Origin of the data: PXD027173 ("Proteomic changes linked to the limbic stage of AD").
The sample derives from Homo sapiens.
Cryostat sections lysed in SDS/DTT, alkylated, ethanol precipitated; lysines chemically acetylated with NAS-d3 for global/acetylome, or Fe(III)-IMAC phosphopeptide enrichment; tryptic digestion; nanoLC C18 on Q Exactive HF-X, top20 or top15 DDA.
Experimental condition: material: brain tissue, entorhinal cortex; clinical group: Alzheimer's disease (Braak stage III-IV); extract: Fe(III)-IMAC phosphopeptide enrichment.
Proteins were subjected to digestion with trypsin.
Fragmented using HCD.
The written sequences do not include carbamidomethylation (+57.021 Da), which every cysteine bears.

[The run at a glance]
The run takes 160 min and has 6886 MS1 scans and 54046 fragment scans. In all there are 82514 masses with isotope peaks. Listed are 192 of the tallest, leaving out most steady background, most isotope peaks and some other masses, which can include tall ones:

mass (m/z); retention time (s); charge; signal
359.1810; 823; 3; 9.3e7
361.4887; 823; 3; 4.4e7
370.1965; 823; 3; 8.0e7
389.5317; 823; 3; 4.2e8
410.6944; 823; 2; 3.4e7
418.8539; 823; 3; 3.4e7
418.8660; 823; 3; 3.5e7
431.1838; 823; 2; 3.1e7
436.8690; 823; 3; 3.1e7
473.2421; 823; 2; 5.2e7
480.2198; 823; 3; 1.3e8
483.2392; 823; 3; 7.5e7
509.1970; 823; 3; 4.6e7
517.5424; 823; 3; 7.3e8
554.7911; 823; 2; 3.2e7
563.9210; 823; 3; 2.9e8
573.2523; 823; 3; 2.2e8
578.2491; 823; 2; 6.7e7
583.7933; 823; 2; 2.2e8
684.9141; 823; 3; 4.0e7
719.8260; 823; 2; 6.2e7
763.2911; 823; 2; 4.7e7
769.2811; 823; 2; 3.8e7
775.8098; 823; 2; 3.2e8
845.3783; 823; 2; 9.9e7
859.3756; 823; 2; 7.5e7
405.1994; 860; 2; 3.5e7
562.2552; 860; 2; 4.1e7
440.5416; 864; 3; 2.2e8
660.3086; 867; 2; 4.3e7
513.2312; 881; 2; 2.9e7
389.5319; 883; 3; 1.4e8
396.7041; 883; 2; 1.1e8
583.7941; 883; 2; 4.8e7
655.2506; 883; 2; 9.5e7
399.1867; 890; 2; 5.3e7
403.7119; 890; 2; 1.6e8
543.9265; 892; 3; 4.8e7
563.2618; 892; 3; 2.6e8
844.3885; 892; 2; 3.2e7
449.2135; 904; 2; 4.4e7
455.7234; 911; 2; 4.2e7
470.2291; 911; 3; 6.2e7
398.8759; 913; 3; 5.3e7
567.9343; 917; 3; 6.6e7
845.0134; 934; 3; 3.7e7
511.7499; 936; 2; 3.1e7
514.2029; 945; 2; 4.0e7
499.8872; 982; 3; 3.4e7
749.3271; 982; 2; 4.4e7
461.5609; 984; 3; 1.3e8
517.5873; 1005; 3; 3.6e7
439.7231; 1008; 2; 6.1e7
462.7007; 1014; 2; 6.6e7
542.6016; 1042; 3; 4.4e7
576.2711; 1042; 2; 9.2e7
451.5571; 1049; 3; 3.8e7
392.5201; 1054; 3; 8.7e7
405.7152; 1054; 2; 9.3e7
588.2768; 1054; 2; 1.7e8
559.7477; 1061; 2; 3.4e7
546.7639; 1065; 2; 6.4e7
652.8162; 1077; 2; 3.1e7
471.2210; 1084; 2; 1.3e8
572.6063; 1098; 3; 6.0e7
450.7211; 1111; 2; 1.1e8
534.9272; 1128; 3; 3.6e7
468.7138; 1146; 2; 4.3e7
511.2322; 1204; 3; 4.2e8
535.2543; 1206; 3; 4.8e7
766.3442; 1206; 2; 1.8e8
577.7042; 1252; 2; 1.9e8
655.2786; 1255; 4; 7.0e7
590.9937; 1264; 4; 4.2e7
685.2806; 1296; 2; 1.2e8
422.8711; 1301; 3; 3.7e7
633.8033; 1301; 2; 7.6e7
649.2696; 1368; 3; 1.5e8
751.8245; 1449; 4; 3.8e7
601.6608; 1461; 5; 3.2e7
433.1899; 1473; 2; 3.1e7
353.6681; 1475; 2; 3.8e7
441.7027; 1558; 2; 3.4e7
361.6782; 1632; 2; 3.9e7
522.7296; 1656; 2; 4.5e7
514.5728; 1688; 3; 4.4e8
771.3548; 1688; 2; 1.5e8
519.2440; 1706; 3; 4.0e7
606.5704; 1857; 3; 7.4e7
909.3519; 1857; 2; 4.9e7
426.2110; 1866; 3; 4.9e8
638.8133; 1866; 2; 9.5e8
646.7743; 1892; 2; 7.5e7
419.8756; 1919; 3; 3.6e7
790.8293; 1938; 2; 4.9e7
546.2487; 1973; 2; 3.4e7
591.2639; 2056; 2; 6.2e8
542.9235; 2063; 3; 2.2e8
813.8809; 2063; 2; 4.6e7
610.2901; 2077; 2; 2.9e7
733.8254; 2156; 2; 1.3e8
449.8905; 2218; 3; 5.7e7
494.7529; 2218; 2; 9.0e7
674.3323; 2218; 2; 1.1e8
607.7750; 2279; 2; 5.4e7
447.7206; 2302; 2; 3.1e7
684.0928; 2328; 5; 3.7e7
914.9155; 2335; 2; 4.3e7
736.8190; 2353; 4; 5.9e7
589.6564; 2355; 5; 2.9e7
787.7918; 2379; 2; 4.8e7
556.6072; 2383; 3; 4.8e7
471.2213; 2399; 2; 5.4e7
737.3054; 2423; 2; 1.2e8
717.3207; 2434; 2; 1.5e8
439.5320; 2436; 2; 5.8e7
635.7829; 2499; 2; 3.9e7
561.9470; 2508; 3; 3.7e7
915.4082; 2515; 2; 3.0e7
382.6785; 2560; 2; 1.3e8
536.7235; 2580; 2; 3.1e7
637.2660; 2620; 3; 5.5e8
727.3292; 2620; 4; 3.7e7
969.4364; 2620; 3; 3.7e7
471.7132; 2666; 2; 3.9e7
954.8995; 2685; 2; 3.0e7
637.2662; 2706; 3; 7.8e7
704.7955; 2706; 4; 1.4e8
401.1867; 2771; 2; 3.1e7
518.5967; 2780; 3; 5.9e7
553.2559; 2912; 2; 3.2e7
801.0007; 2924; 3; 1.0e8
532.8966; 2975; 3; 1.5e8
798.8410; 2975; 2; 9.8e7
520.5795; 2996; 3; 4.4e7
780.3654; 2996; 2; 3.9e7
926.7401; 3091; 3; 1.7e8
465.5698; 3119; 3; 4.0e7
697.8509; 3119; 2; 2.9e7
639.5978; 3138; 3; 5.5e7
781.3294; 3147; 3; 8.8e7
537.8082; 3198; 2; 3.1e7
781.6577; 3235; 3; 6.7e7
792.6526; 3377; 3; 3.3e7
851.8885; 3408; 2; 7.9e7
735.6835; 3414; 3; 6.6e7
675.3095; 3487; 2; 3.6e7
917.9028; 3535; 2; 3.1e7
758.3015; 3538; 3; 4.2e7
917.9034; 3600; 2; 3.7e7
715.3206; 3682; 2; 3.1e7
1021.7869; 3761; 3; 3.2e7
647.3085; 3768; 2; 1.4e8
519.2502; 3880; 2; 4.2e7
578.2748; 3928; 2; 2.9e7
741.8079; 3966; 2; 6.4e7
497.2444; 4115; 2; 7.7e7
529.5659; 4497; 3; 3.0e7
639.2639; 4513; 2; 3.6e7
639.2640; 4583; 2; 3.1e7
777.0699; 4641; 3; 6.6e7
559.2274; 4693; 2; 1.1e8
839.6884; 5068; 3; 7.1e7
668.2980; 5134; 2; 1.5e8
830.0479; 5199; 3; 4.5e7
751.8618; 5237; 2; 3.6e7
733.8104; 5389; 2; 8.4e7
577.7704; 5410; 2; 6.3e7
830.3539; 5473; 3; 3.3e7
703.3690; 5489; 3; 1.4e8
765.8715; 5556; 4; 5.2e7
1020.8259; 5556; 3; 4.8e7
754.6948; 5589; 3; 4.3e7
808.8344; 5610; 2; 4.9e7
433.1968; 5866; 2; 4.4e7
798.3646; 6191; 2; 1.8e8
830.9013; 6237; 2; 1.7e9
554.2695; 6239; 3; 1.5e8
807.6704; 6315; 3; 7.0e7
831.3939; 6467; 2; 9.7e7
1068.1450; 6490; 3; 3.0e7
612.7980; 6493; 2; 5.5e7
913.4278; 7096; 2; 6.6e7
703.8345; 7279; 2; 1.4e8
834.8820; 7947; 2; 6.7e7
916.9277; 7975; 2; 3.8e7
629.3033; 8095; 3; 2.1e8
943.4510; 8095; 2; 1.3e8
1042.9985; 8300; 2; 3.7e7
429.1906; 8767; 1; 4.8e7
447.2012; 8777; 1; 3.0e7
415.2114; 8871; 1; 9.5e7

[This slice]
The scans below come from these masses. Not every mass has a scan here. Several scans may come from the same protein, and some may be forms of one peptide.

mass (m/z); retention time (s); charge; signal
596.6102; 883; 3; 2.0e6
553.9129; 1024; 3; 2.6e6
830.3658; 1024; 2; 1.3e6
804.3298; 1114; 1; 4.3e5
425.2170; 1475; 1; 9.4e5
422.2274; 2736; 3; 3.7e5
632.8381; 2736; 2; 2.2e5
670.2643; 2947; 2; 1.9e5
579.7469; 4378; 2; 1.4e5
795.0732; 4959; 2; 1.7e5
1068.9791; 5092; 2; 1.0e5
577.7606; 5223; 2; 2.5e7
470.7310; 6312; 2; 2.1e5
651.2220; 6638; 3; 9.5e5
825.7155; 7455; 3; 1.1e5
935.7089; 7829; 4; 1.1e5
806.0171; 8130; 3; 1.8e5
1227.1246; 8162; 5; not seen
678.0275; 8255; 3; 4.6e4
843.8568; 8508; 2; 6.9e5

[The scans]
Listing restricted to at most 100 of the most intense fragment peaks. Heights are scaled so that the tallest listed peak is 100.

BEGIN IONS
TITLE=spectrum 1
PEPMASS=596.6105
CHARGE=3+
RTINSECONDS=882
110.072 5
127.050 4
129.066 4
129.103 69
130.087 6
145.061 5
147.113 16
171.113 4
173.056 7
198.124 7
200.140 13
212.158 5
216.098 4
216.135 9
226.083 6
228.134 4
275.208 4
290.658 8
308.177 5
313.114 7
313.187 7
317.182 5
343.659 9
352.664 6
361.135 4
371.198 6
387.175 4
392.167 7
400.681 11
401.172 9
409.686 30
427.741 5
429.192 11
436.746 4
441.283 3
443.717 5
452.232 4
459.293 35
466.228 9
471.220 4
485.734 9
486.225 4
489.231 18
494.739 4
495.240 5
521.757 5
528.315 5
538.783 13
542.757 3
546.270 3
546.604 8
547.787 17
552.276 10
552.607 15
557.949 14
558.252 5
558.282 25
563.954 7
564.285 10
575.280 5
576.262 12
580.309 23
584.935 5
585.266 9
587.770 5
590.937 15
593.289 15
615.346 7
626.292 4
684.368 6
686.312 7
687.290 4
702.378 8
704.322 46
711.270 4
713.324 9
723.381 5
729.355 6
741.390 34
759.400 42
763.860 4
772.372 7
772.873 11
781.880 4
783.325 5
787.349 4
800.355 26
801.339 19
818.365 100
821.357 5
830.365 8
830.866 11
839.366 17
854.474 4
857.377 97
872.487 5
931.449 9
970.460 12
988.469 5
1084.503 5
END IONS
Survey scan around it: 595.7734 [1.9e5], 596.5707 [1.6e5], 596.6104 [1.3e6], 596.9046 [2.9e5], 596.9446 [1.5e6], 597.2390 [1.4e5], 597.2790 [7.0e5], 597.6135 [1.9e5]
Matches:
1. KSTGDSQNLGSSS(ph)PSKK: 98%
Fragment ions: 818.365 (b8); 857.377 (y8); 129.103 (y1-18); 704.322 (b7); 759.400 (y8-98); 459.293 (y4); 409.686 (b8^2); 800.355 (y7); 801.339 (b8-17); 489.231 (b5); 839.366 (y8-18); 147.113 (y1); 590.937 (parent-17^3); 200.140 (internal-NL-28); 576.262 (b6); 970.460 (y9); 772.873 (b16-98^2 13C); 400.681 (y7^2); 830.866 (y16^2 13C); 429.192 (y8^2); 564.285 (parent-98^3 13C); 466.228 (b9^2); 713.324 (y6); 931.449 (b9); 401.172 (b8-17^2); 216.135 (b2); 343.659 (b7-18^2); 485.734 (y9^2); 702.378 (y7-98); 830.365 (y16^2); 392.167 (y7-17^2); 772.372 (b16-98^2); 313.187 (internal-PSK); 686.312 (b7-18); 198.124 (b2-18); 615.346 (y6-98); 563.954 (parent-98^3); 173.056 (internal-GD); 130.087 (y1-17); 352.664 (b7^2); 558.252 (b6-18); 1084.503 (y10); 528.315 (y5-98); 821.357 (b16^2); 872.487 (y9-98); 145.061 (internal-GS); 988.469 (b10); 308.177 (y6-98^2); 495.240 (b10^2 13C); 783.325 (y7-17); 317.182 (b3); 626.292 (y5); 494.739 (b10^2); 228.134 (internal-NL); 687.290 (b7-17); 216.098 (internal-SQ); 361.135 (internal-STGD); 471.220 (b5-18); 171.113 (internal-LG); 127.050 (internal-GS-18); 486.225 (b10-17^2); 275.208 (y2); 436.746 (y9-98^2); 542.757 (y10^2); 441.283 (y4-18)

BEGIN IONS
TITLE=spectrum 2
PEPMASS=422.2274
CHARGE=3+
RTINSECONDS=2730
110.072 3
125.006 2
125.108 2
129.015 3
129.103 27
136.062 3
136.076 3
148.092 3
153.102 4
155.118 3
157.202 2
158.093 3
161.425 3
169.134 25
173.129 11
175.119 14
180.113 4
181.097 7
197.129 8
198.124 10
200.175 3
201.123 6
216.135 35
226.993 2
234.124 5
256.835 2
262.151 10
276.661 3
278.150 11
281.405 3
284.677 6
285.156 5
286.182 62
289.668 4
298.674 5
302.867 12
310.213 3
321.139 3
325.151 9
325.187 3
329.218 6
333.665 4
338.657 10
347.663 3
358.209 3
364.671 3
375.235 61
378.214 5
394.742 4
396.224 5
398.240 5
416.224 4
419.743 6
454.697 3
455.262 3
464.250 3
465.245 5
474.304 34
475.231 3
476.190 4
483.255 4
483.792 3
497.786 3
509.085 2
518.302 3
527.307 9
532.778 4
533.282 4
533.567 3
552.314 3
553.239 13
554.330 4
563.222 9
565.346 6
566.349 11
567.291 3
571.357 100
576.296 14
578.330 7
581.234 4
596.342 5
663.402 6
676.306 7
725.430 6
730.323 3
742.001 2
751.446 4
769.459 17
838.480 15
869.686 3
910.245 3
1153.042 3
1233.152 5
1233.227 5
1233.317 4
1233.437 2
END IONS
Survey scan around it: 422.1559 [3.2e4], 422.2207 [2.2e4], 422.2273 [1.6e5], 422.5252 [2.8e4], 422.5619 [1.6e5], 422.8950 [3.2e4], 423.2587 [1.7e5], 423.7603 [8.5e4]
Matches:
1. LSKS(ph)PTPVLSR: 99%
Fragment ions: 571.357 (y5); 286.182 (y5^2); 375.235 (y3); 216.135 (internal-SK); 474.304 (y4); 169.134 (internal-PV-28); 769.459 (y7); 838.480 (y8-98); 175.119 (y1); 576.296 (y10^2); 173.129 (a2); 338.657 (b6-18^2); 262.151 (y2); 198.124 (internal-SK-18); 527.307 (y10-98^2); 197.129 (internal-PV); 676.306 (b6-18); 329.218 (b3); 201.123 (b2); 419.743 (y8-98^2); 596.342 (b6-98); 398.240 (b4-98); 298.674 (b6-98^2); 533.282 (y9^2 13C); 416.224 (parent-18^3); 532.778 (y9^2); 751.446 (y7-18); 554.330 (y5-17); 483.792 (y9-98^2); 358.209 (y3-17); 347.663 (b6^2); 567.291 (y10-18^2); 158.093 (y1-17); 310.213 (internal-PVL)

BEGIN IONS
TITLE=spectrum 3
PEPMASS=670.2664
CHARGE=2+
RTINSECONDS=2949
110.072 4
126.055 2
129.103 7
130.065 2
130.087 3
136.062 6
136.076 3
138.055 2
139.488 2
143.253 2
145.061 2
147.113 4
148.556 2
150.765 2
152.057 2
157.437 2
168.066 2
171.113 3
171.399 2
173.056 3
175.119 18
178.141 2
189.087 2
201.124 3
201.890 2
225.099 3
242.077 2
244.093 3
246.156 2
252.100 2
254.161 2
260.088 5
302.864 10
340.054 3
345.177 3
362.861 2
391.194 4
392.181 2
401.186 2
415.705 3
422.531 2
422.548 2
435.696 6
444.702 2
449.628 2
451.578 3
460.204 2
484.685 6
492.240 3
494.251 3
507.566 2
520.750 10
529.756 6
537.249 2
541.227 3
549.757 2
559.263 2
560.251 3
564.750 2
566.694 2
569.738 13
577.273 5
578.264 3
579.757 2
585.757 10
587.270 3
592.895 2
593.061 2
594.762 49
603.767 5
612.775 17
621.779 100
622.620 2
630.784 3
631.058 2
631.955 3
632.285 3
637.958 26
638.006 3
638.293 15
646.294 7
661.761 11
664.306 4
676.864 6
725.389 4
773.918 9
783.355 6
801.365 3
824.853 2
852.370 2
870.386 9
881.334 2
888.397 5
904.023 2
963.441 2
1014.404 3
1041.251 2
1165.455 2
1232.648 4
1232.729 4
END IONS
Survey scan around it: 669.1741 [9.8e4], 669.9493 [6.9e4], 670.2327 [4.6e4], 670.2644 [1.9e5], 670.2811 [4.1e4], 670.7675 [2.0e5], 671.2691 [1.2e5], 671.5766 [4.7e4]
Matches: not identified

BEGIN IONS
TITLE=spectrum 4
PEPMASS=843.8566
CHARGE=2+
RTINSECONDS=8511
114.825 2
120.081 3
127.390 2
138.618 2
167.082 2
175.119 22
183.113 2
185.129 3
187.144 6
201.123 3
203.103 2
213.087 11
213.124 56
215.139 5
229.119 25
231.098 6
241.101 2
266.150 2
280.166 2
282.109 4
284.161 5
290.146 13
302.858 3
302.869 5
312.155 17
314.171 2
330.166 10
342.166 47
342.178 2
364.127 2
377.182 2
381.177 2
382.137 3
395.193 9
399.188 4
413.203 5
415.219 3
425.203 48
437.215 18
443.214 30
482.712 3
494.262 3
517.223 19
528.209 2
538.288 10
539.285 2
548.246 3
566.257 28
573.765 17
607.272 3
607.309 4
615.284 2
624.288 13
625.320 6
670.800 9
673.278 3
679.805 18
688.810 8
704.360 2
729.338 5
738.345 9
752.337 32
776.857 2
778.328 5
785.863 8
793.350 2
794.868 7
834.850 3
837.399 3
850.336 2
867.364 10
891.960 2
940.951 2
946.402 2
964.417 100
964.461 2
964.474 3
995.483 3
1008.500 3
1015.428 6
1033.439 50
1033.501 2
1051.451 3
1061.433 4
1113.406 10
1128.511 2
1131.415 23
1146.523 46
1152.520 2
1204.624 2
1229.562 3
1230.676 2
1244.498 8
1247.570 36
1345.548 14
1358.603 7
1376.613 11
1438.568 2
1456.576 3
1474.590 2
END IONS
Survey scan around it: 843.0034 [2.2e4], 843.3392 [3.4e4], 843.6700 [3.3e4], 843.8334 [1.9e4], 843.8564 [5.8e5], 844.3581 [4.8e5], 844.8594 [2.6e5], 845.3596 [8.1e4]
Matches:
1. (ac)-AVETLS(ph)PDWEFDR: 99%
Fragment ions: 964.417 (y7); 213.124 (b2); 1033.439 (y8-98); 425.203 (b4-18); 342.166 (b3); 1146.523 (y9-98); 1247.570 (y10-98); 752.337 (y5); 443.214 (b4); 566.257 (y4); 229.119 (internal-VE); 1131.415 (y8); 175.119 (y1); 517.223 (y8-98^2); 437.215 (y3); 573.765 (y9-98^2); 312.155 (internal-VET-18); 1345.548 (y10); 624.288 (y10-98^2); 290.146 (y2); 213.087 (internal-PD); 1376.613 (y11-98); 867.364 (y6); 330.166 (internal-VET); 538.288 (b5-18); 1113.406 (y8-18); 738.345 (y12-98^2); 1244.498 (y9); 688.810 (y11-98^2); 794.868 (parent-98^2); 231.098 (internal-ET); 187.144 (internal-TL-28); 625.320 (b6-98); 215.139 (internal-TL); 778.328 (y12-18^2); 185.129 (a2); 482.712 (y7^2); 201.123 (internal-VE-28); 1456.576 (y11-18); 834.850 (parent-18^2); 120.081 (imm. F); 382.137 (internal-TLS(ph)); 415.219 (a4); 673.278 (y10^2); 837.399 (b8-98); 548.246 (y4-18); 946.402 (y7-18); 528.209 (internal-PDWE); 1474.590 (y11); 850.336 (y6-17); 1152.520 (b10-98); 203.103 (internal-ET-28); 314.171 (a3); 364.127 (internal-TLS(ph)-18)

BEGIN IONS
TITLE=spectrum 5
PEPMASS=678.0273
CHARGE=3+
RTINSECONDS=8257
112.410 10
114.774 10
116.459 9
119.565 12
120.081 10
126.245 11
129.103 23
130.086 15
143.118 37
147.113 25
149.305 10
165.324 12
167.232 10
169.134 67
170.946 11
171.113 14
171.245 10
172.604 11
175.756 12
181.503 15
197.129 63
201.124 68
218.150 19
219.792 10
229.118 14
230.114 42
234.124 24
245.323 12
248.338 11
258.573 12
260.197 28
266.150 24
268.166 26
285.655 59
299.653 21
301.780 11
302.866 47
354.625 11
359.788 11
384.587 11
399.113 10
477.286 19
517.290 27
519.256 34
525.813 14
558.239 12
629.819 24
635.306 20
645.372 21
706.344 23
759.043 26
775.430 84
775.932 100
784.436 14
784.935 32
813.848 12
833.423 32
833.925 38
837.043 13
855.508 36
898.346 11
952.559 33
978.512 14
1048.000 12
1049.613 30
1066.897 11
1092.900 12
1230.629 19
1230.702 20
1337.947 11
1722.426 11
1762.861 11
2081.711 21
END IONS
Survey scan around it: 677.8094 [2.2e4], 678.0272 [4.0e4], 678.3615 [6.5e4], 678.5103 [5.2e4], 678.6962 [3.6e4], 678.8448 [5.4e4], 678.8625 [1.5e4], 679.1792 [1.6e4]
Matches:
1. AVPVPPAPSS(ph)PPPLWAGLAK: 65%
2. AVPVPPAPS(ph)SPPPLWAGLAK: 25%
Fragment ions (top candidate): 201.124 (y2-17); 833.925 (y16^2 13C); 143.118 (a2); 855.508 (y8); 952.559 (y9); 833.423 (y16^2); 1049.613 (y10); 268.166 (b3); 147.113 (y1); 266.150 (internal-PPA); 129.103 (y1-18); 645.372 (y6); 218.150 (y2); 130.086 (y1-17); 784.436 (y16-98^2); 171.113 (b2)

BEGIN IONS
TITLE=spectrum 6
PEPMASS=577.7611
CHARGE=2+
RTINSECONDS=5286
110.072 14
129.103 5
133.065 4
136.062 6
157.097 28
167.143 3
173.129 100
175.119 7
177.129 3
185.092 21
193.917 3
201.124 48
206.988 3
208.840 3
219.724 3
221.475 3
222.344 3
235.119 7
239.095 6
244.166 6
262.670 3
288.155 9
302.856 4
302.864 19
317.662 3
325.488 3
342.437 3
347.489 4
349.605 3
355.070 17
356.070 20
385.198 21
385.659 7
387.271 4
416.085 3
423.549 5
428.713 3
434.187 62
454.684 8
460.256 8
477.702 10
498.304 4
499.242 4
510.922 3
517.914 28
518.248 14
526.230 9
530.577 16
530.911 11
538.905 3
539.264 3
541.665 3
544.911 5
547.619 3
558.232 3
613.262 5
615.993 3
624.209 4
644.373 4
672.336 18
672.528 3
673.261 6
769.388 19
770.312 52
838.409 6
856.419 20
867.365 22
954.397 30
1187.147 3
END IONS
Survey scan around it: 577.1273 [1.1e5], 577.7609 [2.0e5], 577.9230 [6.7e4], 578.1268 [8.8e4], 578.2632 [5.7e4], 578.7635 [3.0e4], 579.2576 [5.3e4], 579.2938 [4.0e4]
Matches:
1. LSSHRT(ph)M(ox)AR: 40%
2. LSSRHT(ph)M(ox)AR: 30%
Fragment ions (top candidate): 173.129 (a2); 434.187 (y6^2); 201.124 (b2); 954.397 (y7); 867.365 (y6); 385.198 (y6-98^2); 856.419 (y7-98); 769.388 (y6-98); 110.072 (imm. H); 477.702 (y7^2); 288.155 (b3); 175.119 (y1); 428.713 (y7-98^2)

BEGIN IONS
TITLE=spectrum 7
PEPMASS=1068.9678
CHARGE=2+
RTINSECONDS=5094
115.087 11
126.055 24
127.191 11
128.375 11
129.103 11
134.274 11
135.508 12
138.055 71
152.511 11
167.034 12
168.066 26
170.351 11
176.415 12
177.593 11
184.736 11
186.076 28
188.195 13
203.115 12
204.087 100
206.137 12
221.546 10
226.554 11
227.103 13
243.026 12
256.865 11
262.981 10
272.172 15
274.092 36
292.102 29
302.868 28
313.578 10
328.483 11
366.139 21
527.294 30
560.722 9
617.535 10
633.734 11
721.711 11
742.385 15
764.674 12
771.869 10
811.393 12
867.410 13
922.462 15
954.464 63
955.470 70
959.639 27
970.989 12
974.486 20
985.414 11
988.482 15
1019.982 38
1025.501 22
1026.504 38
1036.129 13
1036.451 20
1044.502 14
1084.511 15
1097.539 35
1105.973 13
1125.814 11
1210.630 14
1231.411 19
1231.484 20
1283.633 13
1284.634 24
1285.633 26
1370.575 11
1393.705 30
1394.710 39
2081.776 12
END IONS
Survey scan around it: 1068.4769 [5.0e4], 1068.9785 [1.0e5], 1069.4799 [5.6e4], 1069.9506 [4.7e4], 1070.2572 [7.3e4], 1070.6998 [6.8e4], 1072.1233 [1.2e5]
Matches:
1. LSGSCS(ph)APSLAAPDGSAPSAPR as its M+1 isotope: 50%
2. LSGS(ph)CSAPSLAAPDGSAPSAPR as its M+1 isotope: 20%
3. LS(ph)GSCSAPSLAAPDGSAPSAPR as its M+1 isotope: 5%
Fragment ions (top candidate): 955.470 (y10 13C); 954.464 (y10); 1394.710 (y15 13C); 1026.504 (y11 13C); 1393.705 (y15); 527.294 (y5); 1025.501 (y11); 1084.511 (b12-98); 742.385 (y8); 272.172 (y2)

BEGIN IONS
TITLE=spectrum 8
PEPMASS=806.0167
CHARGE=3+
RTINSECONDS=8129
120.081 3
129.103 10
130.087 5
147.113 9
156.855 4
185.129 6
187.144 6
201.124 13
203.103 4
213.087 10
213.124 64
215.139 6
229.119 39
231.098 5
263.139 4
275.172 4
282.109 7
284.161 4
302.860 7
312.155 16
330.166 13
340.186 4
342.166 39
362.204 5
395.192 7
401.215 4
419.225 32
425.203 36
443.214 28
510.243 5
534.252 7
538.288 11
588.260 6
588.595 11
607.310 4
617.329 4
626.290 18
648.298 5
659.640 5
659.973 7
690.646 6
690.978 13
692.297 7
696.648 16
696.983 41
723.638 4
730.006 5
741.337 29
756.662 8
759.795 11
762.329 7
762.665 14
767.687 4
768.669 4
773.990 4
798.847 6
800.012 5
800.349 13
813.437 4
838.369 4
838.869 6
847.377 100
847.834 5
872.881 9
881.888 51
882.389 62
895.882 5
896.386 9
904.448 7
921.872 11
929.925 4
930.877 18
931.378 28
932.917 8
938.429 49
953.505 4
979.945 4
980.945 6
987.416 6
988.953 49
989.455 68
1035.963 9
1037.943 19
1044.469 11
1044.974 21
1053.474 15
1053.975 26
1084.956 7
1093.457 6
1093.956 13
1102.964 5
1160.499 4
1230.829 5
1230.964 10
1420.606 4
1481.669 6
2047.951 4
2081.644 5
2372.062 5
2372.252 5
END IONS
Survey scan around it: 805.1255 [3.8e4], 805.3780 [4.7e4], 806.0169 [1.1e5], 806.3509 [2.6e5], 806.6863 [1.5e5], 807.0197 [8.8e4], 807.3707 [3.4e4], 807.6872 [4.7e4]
Compared with scan 4, the neutral mass is about 729.33 Da heavier. Recurring here: scan 4's b2, b3 and b4. Shifted by that mass, divided by the ion's charge: that scan's y1 to 904.448 (y8 here), y5 to 1481.669 (y12 here), y7^2 to 847.377 (y14^2 here), y10^2 to 1037.943 (y17^2 here).
Matches:
1. (ac)-AVETLS(ph)PDWEFDRVDDGSQK: 99%
Fragment ions: 847.377 (y14^2); 989.455 (y17-98^2 13C); 213.124 (b2); 882.389 (y15-98^2 13C); 881.888 (y15-98^2); 938.429 (y16-98^2); 988.953 (y17-98^2); 342.166 (b3); 229.119 (internal-VE); 425.203 (b4-18); 419.225 (y4); 741.337 (y12^2); 931.378 (y15^2 13C); 443.214 (b4); 1053.975 (y18-98^2 13C); 1037.943 (y17^2); 930.877 (y15^2); 312.155 (internal-VET-18); 1053.474 (y18-98^2); 800.349 (parent-17^3); 201.124 (internal-VE-28); 330.166 (internal-VET); 1093.956 (y18-17^2); 921.872 (y15-18^2); 538.288 (b5-18); 213.087 (internal-PD); 129.103 (y1-18); 147.113 (y1); 534.252 (y5); 904.448 (y8); 692.297 (y17^3); 187.144 (internal-TL-28); 798.847 (y13^2); 215.139 (internal-TL); 987.416 (y16^2); 1093.457 (y18-18^2); 185.129 (a2); 838.869 (y14-17^2); 1481.669 (y12); 800.012 (parent-18^3); 648.298 (y11^2); 362.204 (y3); 510.243 (y9^2); 231.098 (internal-ET); 130.087 (y1-17); 275.172 (y2); 401.215 (y4-18); 203.103 (internal-ET-28); 838.369 (y14-18^2); 120.081 (imm. F)

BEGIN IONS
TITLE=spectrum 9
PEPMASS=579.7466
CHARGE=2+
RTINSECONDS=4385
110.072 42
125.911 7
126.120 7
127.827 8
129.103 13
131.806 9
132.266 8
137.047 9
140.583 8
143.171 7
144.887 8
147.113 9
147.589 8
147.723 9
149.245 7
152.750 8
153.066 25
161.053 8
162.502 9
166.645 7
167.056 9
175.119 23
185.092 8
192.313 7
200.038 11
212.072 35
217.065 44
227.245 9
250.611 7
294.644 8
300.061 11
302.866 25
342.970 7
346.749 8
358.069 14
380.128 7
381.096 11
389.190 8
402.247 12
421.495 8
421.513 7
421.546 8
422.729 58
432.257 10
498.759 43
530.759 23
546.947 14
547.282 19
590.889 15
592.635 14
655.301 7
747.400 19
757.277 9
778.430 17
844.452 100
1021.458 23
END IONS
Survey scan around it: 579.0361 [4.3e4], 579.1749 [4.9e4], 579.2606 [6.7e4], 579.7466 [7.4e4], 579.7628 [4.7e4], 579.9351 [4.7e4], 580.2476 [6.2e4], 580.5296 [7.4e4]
Matches:
1. S(ph)M(ox)PSLDLSGR: 99%
Fragment ions: 844.452 (y8); 422.729 (y8^2); 217.065 (b2-98); 530.759 (parent-98^2); 175.119 (y1); 547.282 (y5); 747.400 (y7); 432.257 (y4)

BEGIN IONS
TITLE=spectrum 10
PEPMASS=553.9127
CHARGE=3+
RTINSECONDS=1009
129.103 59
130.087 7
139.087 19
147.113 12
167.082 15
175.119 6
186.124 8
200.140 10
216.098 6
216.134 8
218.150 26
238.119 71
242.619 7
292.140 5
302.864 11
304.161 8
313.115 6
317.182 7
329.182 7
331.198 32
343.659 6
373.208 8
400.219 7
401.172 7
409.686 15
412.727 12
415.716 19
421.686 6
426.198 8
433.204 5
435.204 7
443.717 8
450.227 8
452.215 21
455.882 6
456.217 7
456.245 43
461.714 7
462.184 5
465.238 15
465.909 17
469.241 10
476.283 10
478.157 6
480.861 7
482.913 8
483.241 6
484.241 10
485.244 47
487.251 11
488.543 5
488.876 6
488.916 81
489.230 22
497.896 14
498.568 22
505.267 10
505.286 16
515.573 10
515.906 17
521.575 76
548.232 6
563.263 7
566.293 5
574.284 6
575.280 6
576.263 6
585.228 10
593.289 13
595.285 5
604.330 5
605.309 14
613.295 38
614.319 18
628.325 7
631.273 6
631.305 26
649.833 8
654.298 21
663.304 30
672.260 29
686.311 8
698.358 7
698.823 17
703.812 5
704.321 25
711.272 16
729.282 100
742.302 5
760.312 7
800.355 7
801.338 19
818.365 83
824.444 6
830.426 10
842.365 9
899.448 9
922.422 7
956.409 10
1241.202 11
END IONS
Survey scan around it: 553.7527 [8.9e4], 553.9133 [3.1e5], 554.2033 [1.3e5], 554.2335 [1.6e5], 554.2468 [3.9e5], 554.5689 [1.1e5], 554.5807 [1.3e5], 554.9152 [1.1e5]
Relative to scan 1, this peptide measures about 128.09 Da lighter. Recurring here: scan 1's b2, b3, b5, b6, b7, b8, b8^2 and y1. Moved by the same mass: scan 1's y4 to 331.198 (y3 here), y6 to 585.228 (y5 here), y7 to 672.260 (y6 here), y8 to 729.282 (y7 here), y9 to 842.365 (y8 here).
Matches:
1. KSTGDSQNLGSSS(ph)PSK: 90%
2. KSTGDSQNLGSS(ph)SPSK: 5%
Fragment ions (top candidate): 729.282 (y7); 818.365 (b8); 129.103 (y1-18); 331.198 (y3); 672.260 (y6); 631.305 (y7-98); 704.321 (b7); 489.230 (b5); 801.338 (b8-17); 711.272 (y7-18); 409.686 (b8^2); 147.113 (y1); 487.251 (y5-98); 956.409 (y9); 585.228 (y5); 842.365 (y8); 216.134 (b2); 686.311 (b7-18); 400.219 (y4-98); 130.087 (y1-17); 800.355 (b8-18); 401.172 (b8-17^2); 317.182 (b3); 548.232 (parent-17^3); 576.263 (b6); 343.659 (b7-18^2); 574.284 (y6-98); 421.686 (y8^2)

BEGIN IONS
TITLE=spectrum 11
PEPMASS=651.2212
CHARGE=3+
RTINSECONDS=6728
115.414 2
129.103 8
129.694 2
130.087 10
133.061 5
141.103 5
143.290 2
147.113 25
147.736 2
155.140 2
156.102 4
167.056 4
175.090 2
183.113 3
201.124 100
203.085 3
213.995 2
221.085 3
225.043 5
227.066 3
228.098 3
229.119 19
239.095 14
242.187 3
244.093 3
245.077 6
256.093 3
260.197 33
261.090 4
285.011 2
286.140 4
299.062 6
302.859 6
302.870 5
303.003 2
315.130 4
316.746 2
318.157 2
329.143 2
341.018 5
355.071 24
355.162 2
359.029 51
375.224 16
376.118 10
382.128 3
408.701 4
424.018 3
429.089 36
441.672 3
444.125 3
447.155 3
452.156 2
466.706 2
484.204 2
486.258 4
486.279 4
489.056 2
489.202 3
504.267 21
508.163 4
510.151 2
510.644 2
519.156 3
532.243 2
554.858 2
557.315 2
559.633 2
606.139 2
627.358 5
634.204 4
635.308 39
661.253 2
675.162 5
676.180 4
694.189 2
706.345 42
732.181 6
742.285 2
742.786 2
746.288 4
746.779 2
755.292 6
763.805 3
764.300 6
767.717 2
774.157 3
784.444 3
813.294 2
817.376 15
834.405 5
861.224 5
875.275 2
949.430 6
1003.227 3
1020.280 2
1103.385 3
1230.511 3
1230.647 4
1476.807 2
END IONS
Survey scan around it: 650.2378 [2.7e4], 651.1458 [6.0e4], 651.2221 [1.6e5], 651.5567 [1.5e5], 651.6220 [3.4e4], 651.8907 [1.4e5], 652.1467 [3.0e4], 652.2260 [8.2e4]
Matches: not identified

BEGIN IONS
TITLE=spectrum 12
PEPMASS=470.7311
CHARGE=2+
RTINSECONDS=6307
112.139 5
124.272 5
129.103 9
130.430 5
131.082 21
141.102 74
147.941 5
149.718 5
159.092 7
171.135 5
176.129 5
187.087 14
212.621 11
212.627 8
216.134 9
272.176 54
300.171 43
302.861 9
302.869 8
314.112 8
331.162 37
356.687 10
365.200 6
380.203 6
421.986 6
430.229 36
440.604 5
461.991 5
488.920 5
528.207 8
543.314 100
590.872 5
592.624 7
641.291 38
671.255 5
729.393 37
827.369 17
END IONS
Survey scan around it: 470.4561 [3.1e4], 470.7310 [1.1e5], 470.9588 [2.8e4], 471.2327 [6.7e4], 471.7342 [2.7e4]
Matches:
1. IWLVDS(ph)K: 99%
Fragment ions: 543.314 (y5-98); 272.176 (a2); 300.171 (b2); 641.291 (y5); 331.162 (y3-98); 729.393 (y6-98); 430.229 (y4-98); 827.369 (y6); 216.134 (y2-98); 129.103 (y1-18); 314.112 (y2); 528.207 (y4); 159.092 (imm. W); 365.200 (y6-98^2)

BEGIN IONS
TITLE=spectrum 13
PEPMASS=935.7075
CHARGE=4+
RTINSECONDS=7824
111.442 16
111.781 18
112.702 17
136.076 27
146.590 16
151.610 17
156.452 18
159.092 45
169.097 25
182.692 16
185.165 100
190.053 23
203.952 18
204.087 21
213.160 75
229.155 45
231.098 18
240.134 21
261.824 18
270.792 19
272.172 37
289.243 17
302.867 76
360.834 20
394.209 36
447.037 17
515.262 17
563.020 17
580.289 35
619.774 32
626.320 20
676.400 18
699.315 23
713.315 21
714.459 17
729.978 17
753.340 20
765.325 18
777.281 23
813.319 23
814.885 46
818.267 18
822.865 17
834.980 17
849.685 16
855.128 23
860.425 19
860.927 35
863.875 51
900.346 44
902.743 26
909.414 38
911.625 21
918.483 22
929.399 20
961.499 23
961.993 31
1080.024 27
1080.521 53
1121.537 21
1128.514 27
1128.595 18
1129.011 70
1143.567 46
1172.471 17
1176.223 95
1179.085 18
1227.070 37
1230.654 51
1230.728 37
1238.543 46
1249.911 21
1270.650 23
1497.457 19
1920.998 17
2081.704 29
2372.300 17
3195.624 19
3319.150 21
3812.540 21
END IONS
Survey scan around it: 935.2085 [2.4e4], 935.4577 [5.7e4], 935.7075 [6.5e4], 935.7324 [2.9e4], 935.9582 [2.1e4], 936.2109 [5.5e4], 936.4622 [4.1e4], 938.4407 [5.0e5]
Matches:
1. LHVAPTGEAPTYVNTQQIPPQAWPAAVSSAESS(ph)PR as its M+2 isotope: 40%
2. LHVAPTGEAPTYVNTQQIPPQAWPAAVSSAES(ph)SPR as its M+2 isotope: 10%
3. LHVAPTGEAPTYVNTQQIPPQAWPAAVSS(ph)AESSPR as its M+2 isotope: 5%
Fragment ions (top candidate): 1238.543 (y12); 159.092 (imm. W); 900.346 (y8); 909.414 (y17^2); 272.172 (y2); 394.209 (b8-18^2); 860.927 (y17-98^2 13C); 619.774 (y12^2); 136.076 (imm. Y); 813.319 (y7); 860.425 (y17-98^2); 1920.998 (b18)

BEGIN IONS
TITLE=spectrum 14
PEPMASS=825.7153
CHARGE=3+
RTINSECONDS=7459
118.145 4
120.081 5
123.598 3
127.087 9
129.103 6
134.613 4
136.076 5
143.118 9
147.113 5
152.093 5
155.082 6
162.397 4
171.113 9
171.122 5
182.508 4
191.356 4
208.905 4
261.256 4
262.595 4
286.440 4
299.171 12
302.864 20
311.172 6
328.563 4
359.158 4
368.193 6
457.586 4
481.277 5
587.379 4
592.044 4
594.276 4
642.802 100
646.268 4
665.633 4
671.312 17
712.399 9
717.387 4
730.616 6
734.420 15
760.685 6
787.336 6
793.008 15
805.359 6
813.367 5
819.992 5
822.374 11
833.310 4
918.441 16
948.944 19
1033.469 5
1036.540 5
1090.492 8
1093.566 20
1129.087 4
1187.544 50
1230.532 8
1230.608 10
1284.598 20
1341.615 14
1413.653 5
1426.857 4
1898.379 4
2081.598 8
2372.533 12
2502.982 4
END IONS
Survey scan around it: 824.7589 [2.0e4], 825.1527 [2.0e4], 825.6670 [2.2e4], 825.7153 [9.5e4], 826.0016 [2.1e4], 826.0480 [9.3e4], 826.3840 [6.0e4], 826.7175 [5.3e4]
Matches:
1. GIQLS(ph)PGVGSSAGPPGDLEDDEGLK: 98%
Fragment ions: 642.802 (y12^2); 1187.544 (y11); 1093.566 (b13-98); 1284.598 (y12); 948.944 (y20^2); 671.312 (y13^2); 918.441 (y8); 734.420 (b8-98); 1341.615 (y13); 299.171 (b3); 822.374 (y17^2); 127.087 (internal-PG-28); 143.118 (a2); 171.113 (b2); 1090.492 (y10); 805.359 (y7); 155.082 (internal-PG); 129.103 (y1-18); 311.172 (internal-PGVG); 1033.469 (y9); 481.277 (b5-98); 147.113 (y1); 813.367 (y17-18^2); 1036.540 (b12-98); 594.276 (y11^2)

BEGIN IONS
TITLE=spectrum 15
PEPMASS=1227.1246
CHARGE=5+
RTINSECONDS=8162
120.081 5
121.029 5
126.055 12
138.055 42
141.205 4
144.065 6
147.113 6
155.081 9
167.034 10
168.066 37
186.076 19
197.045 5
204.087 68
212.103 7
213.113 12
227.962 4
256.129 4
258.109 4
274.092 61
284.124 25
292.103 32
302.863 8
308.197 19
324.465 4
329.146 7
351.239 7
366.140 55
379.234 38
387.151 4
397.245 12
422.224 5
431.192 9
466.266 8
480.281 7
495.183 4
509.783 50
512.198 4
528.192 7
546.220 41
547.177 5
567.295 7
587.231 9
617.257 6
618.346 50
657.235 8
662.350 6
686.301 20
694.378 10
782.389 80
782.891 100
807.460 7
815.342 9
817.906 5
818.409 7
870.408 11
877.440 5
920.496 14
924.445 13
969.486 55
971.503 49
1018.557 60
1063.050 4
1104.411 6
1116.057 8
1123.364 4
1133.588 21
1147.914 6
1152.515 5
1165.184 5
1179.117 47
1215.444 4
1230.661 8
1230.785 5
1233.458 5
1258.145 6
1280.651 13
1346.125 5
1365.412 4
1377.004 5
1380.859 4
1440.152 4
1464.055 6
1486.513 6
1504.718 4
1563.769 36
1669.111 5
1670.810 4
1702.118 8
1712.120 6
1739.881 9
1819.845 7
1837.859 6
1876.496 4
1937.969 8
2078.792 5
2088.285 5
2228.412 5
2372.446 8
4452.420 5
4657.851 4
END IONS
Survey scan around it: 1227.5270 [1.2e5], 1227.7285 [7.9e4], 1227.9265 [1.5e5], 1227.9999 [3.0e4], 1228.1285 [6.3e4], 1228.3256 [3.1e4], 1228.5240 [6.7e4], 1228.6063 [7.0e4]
Matches: no peptide assigned

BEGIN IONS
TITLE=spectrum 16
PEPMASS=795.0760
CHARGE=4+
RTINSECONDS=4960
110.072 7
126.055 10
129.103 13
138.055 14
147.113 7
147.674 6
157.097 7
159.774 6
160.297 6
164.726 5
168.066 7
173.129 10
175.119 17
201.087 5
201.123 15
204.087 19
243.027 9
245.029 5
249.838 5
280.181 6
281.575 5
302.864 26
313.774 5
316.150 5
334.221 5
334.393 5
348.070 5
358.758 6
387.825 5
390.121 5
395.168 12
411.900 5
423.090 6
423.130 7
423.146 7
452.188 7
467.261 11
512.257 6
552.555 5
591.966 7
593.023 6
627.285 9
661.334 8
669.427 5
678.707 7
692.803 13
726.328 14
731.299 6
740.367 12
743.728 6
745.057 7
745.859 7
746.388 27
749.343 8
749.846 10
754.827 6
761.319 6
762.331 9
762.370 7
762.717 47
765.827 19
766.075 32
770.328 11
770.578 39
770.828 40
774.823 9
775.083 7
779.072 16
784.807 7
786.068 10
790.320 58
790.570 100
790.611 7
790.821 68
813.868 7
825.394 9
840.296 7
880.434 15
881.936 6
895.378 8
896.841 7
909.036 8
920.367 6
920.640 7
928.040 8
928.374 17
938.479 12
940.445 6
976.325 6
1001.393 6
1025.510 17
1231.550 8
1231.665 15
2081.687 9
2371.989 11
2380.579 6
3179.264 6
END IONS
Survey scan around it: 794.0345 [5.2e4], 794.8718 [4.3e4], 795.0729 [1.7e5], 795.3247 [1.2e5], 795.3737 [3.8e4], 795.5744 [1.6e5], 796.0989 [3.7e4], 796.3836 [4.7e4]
Matches:
1. EAGHGPGKDEM(ox)T(ph)DEELAEGEEEIDHAER as its M+1 isotope: 70%
2. EAGHGP(ox)GKDEMT(ph)DEELAEGEEEIDHAER as its M+1 isotope: 15%
Fragment ions (top candidate): 790.570 (parent-17^4); 790.821 (parent-17^4 13C); 790.320 (parent-18^4); 770.828 (parent-98^4 13C2); 770.578 (parent-98^4 13C); 175.119 (y1); 928.374 (y24^3 13C); 692.803 (y12^2); 395.168 (b4); 740.367 (y6); 770.328 (parent-98^4); 749.846 (y13^2 13C); 627.285 (y5); 909.036 (y23^3); 749.343 (y13^2); 928.040 (y24^3); 110.072 (imm. H); 840.296 (b15^2); 452.188 (b5); 896.841 (b16^2); 813.868 (y14^2); 1001.393 (b27^3); 512.257 (y4); 201.087 (b2)

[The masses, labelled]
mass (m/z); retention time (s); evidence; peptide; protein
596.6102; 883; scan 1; KSTGDSQNLGSSS(ph)PSKK; GAS7
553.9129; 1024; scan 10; KSTGDSQNLGSSS(ph)PSK (site uncertain); GAS7
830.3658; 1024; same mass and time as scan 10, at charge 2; KSTGDSQNLGSSS(ph)PSK (site uncertain); GAS7
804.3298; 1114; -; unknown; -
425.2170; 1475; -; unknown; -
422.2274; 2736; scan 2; LSKS(ph)PTPVLSR; SORBS1
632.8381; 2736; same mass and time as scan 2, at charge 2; LSKS(ph)PTPVLSR; SORBS1
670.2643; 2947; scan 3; unknown; -
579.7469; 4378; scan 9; S(ph)M(ox)PSLDLSGR; SORBS1
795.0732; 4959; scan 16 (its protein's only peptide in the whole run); EAGHGPGKDEM(ox)T(ph)DEELAEGEEEIDHAER as its M+1 isotope (site uncertain); ATP2B3 (rests on one peptide)
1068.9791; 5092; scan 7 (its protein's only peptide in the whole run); LSGSCS(ph)APSLAAPDGSAPSAPR as its M+1 isotope (uncertain); SHC3, if the peptide is right (rests on one peptide)
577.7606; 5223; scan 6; LSSHRT(ph)M(ox)AR (only a guess); -
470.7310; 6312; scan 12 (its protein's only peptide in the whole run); IWLVDS(ph)K; ME1 (rests on one peptide)
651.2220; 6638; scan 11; unknown; -
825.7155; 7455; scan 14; GIQLS(ph)PGVGSSAGPPGDLEDDEGLK; GIGYF1
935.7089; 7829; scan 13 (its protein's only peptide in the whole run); LHVAPTGEAPTYVNTQQIPPQAWPAAVSSAESS(ph)PR as its M+2 isotope (only a guess); SHC3, if the peptide is right (rests on one peptide)
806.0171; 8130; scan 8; (ac)-AVETLS(ph)PDWEFDRVDDGSQK; WASHC4
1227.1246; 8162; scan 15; unknown; -
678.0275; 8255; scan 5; AVPVPPAPSS(ph)PPPLWAGLAK (site uncertain); GIGYF1
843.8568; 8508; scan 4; (ac)-AVETLS(ph)PDWEFDR; WASHC4

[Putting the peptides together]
- Scans 1 and 10: 2 peptides of Growth arrest-specific protein 7 (GAS7, O60861). These scans cover residues 151-167 of its 476 residues.
- Scans 2 and 9: 2 peptides of Isoform 12 of Sorbin and SH3 domain-containing protein 1 (SORBS1, Q9BX66-12). These scans cover residues 697-717 of its 1294 residues.
- Scans 4 and 8: 2 peptides of WASH complex subunit 4 (WASHC4, Q2M389). These scans cover residues 2-21 of its 1173 residues.
- Scans 5 and 14: 2 peptides of GRB10-interacting GYF protein 1 (GIGYF1, O75420). These scans cover residues 402-426 and 747-766 of its 1035 residues.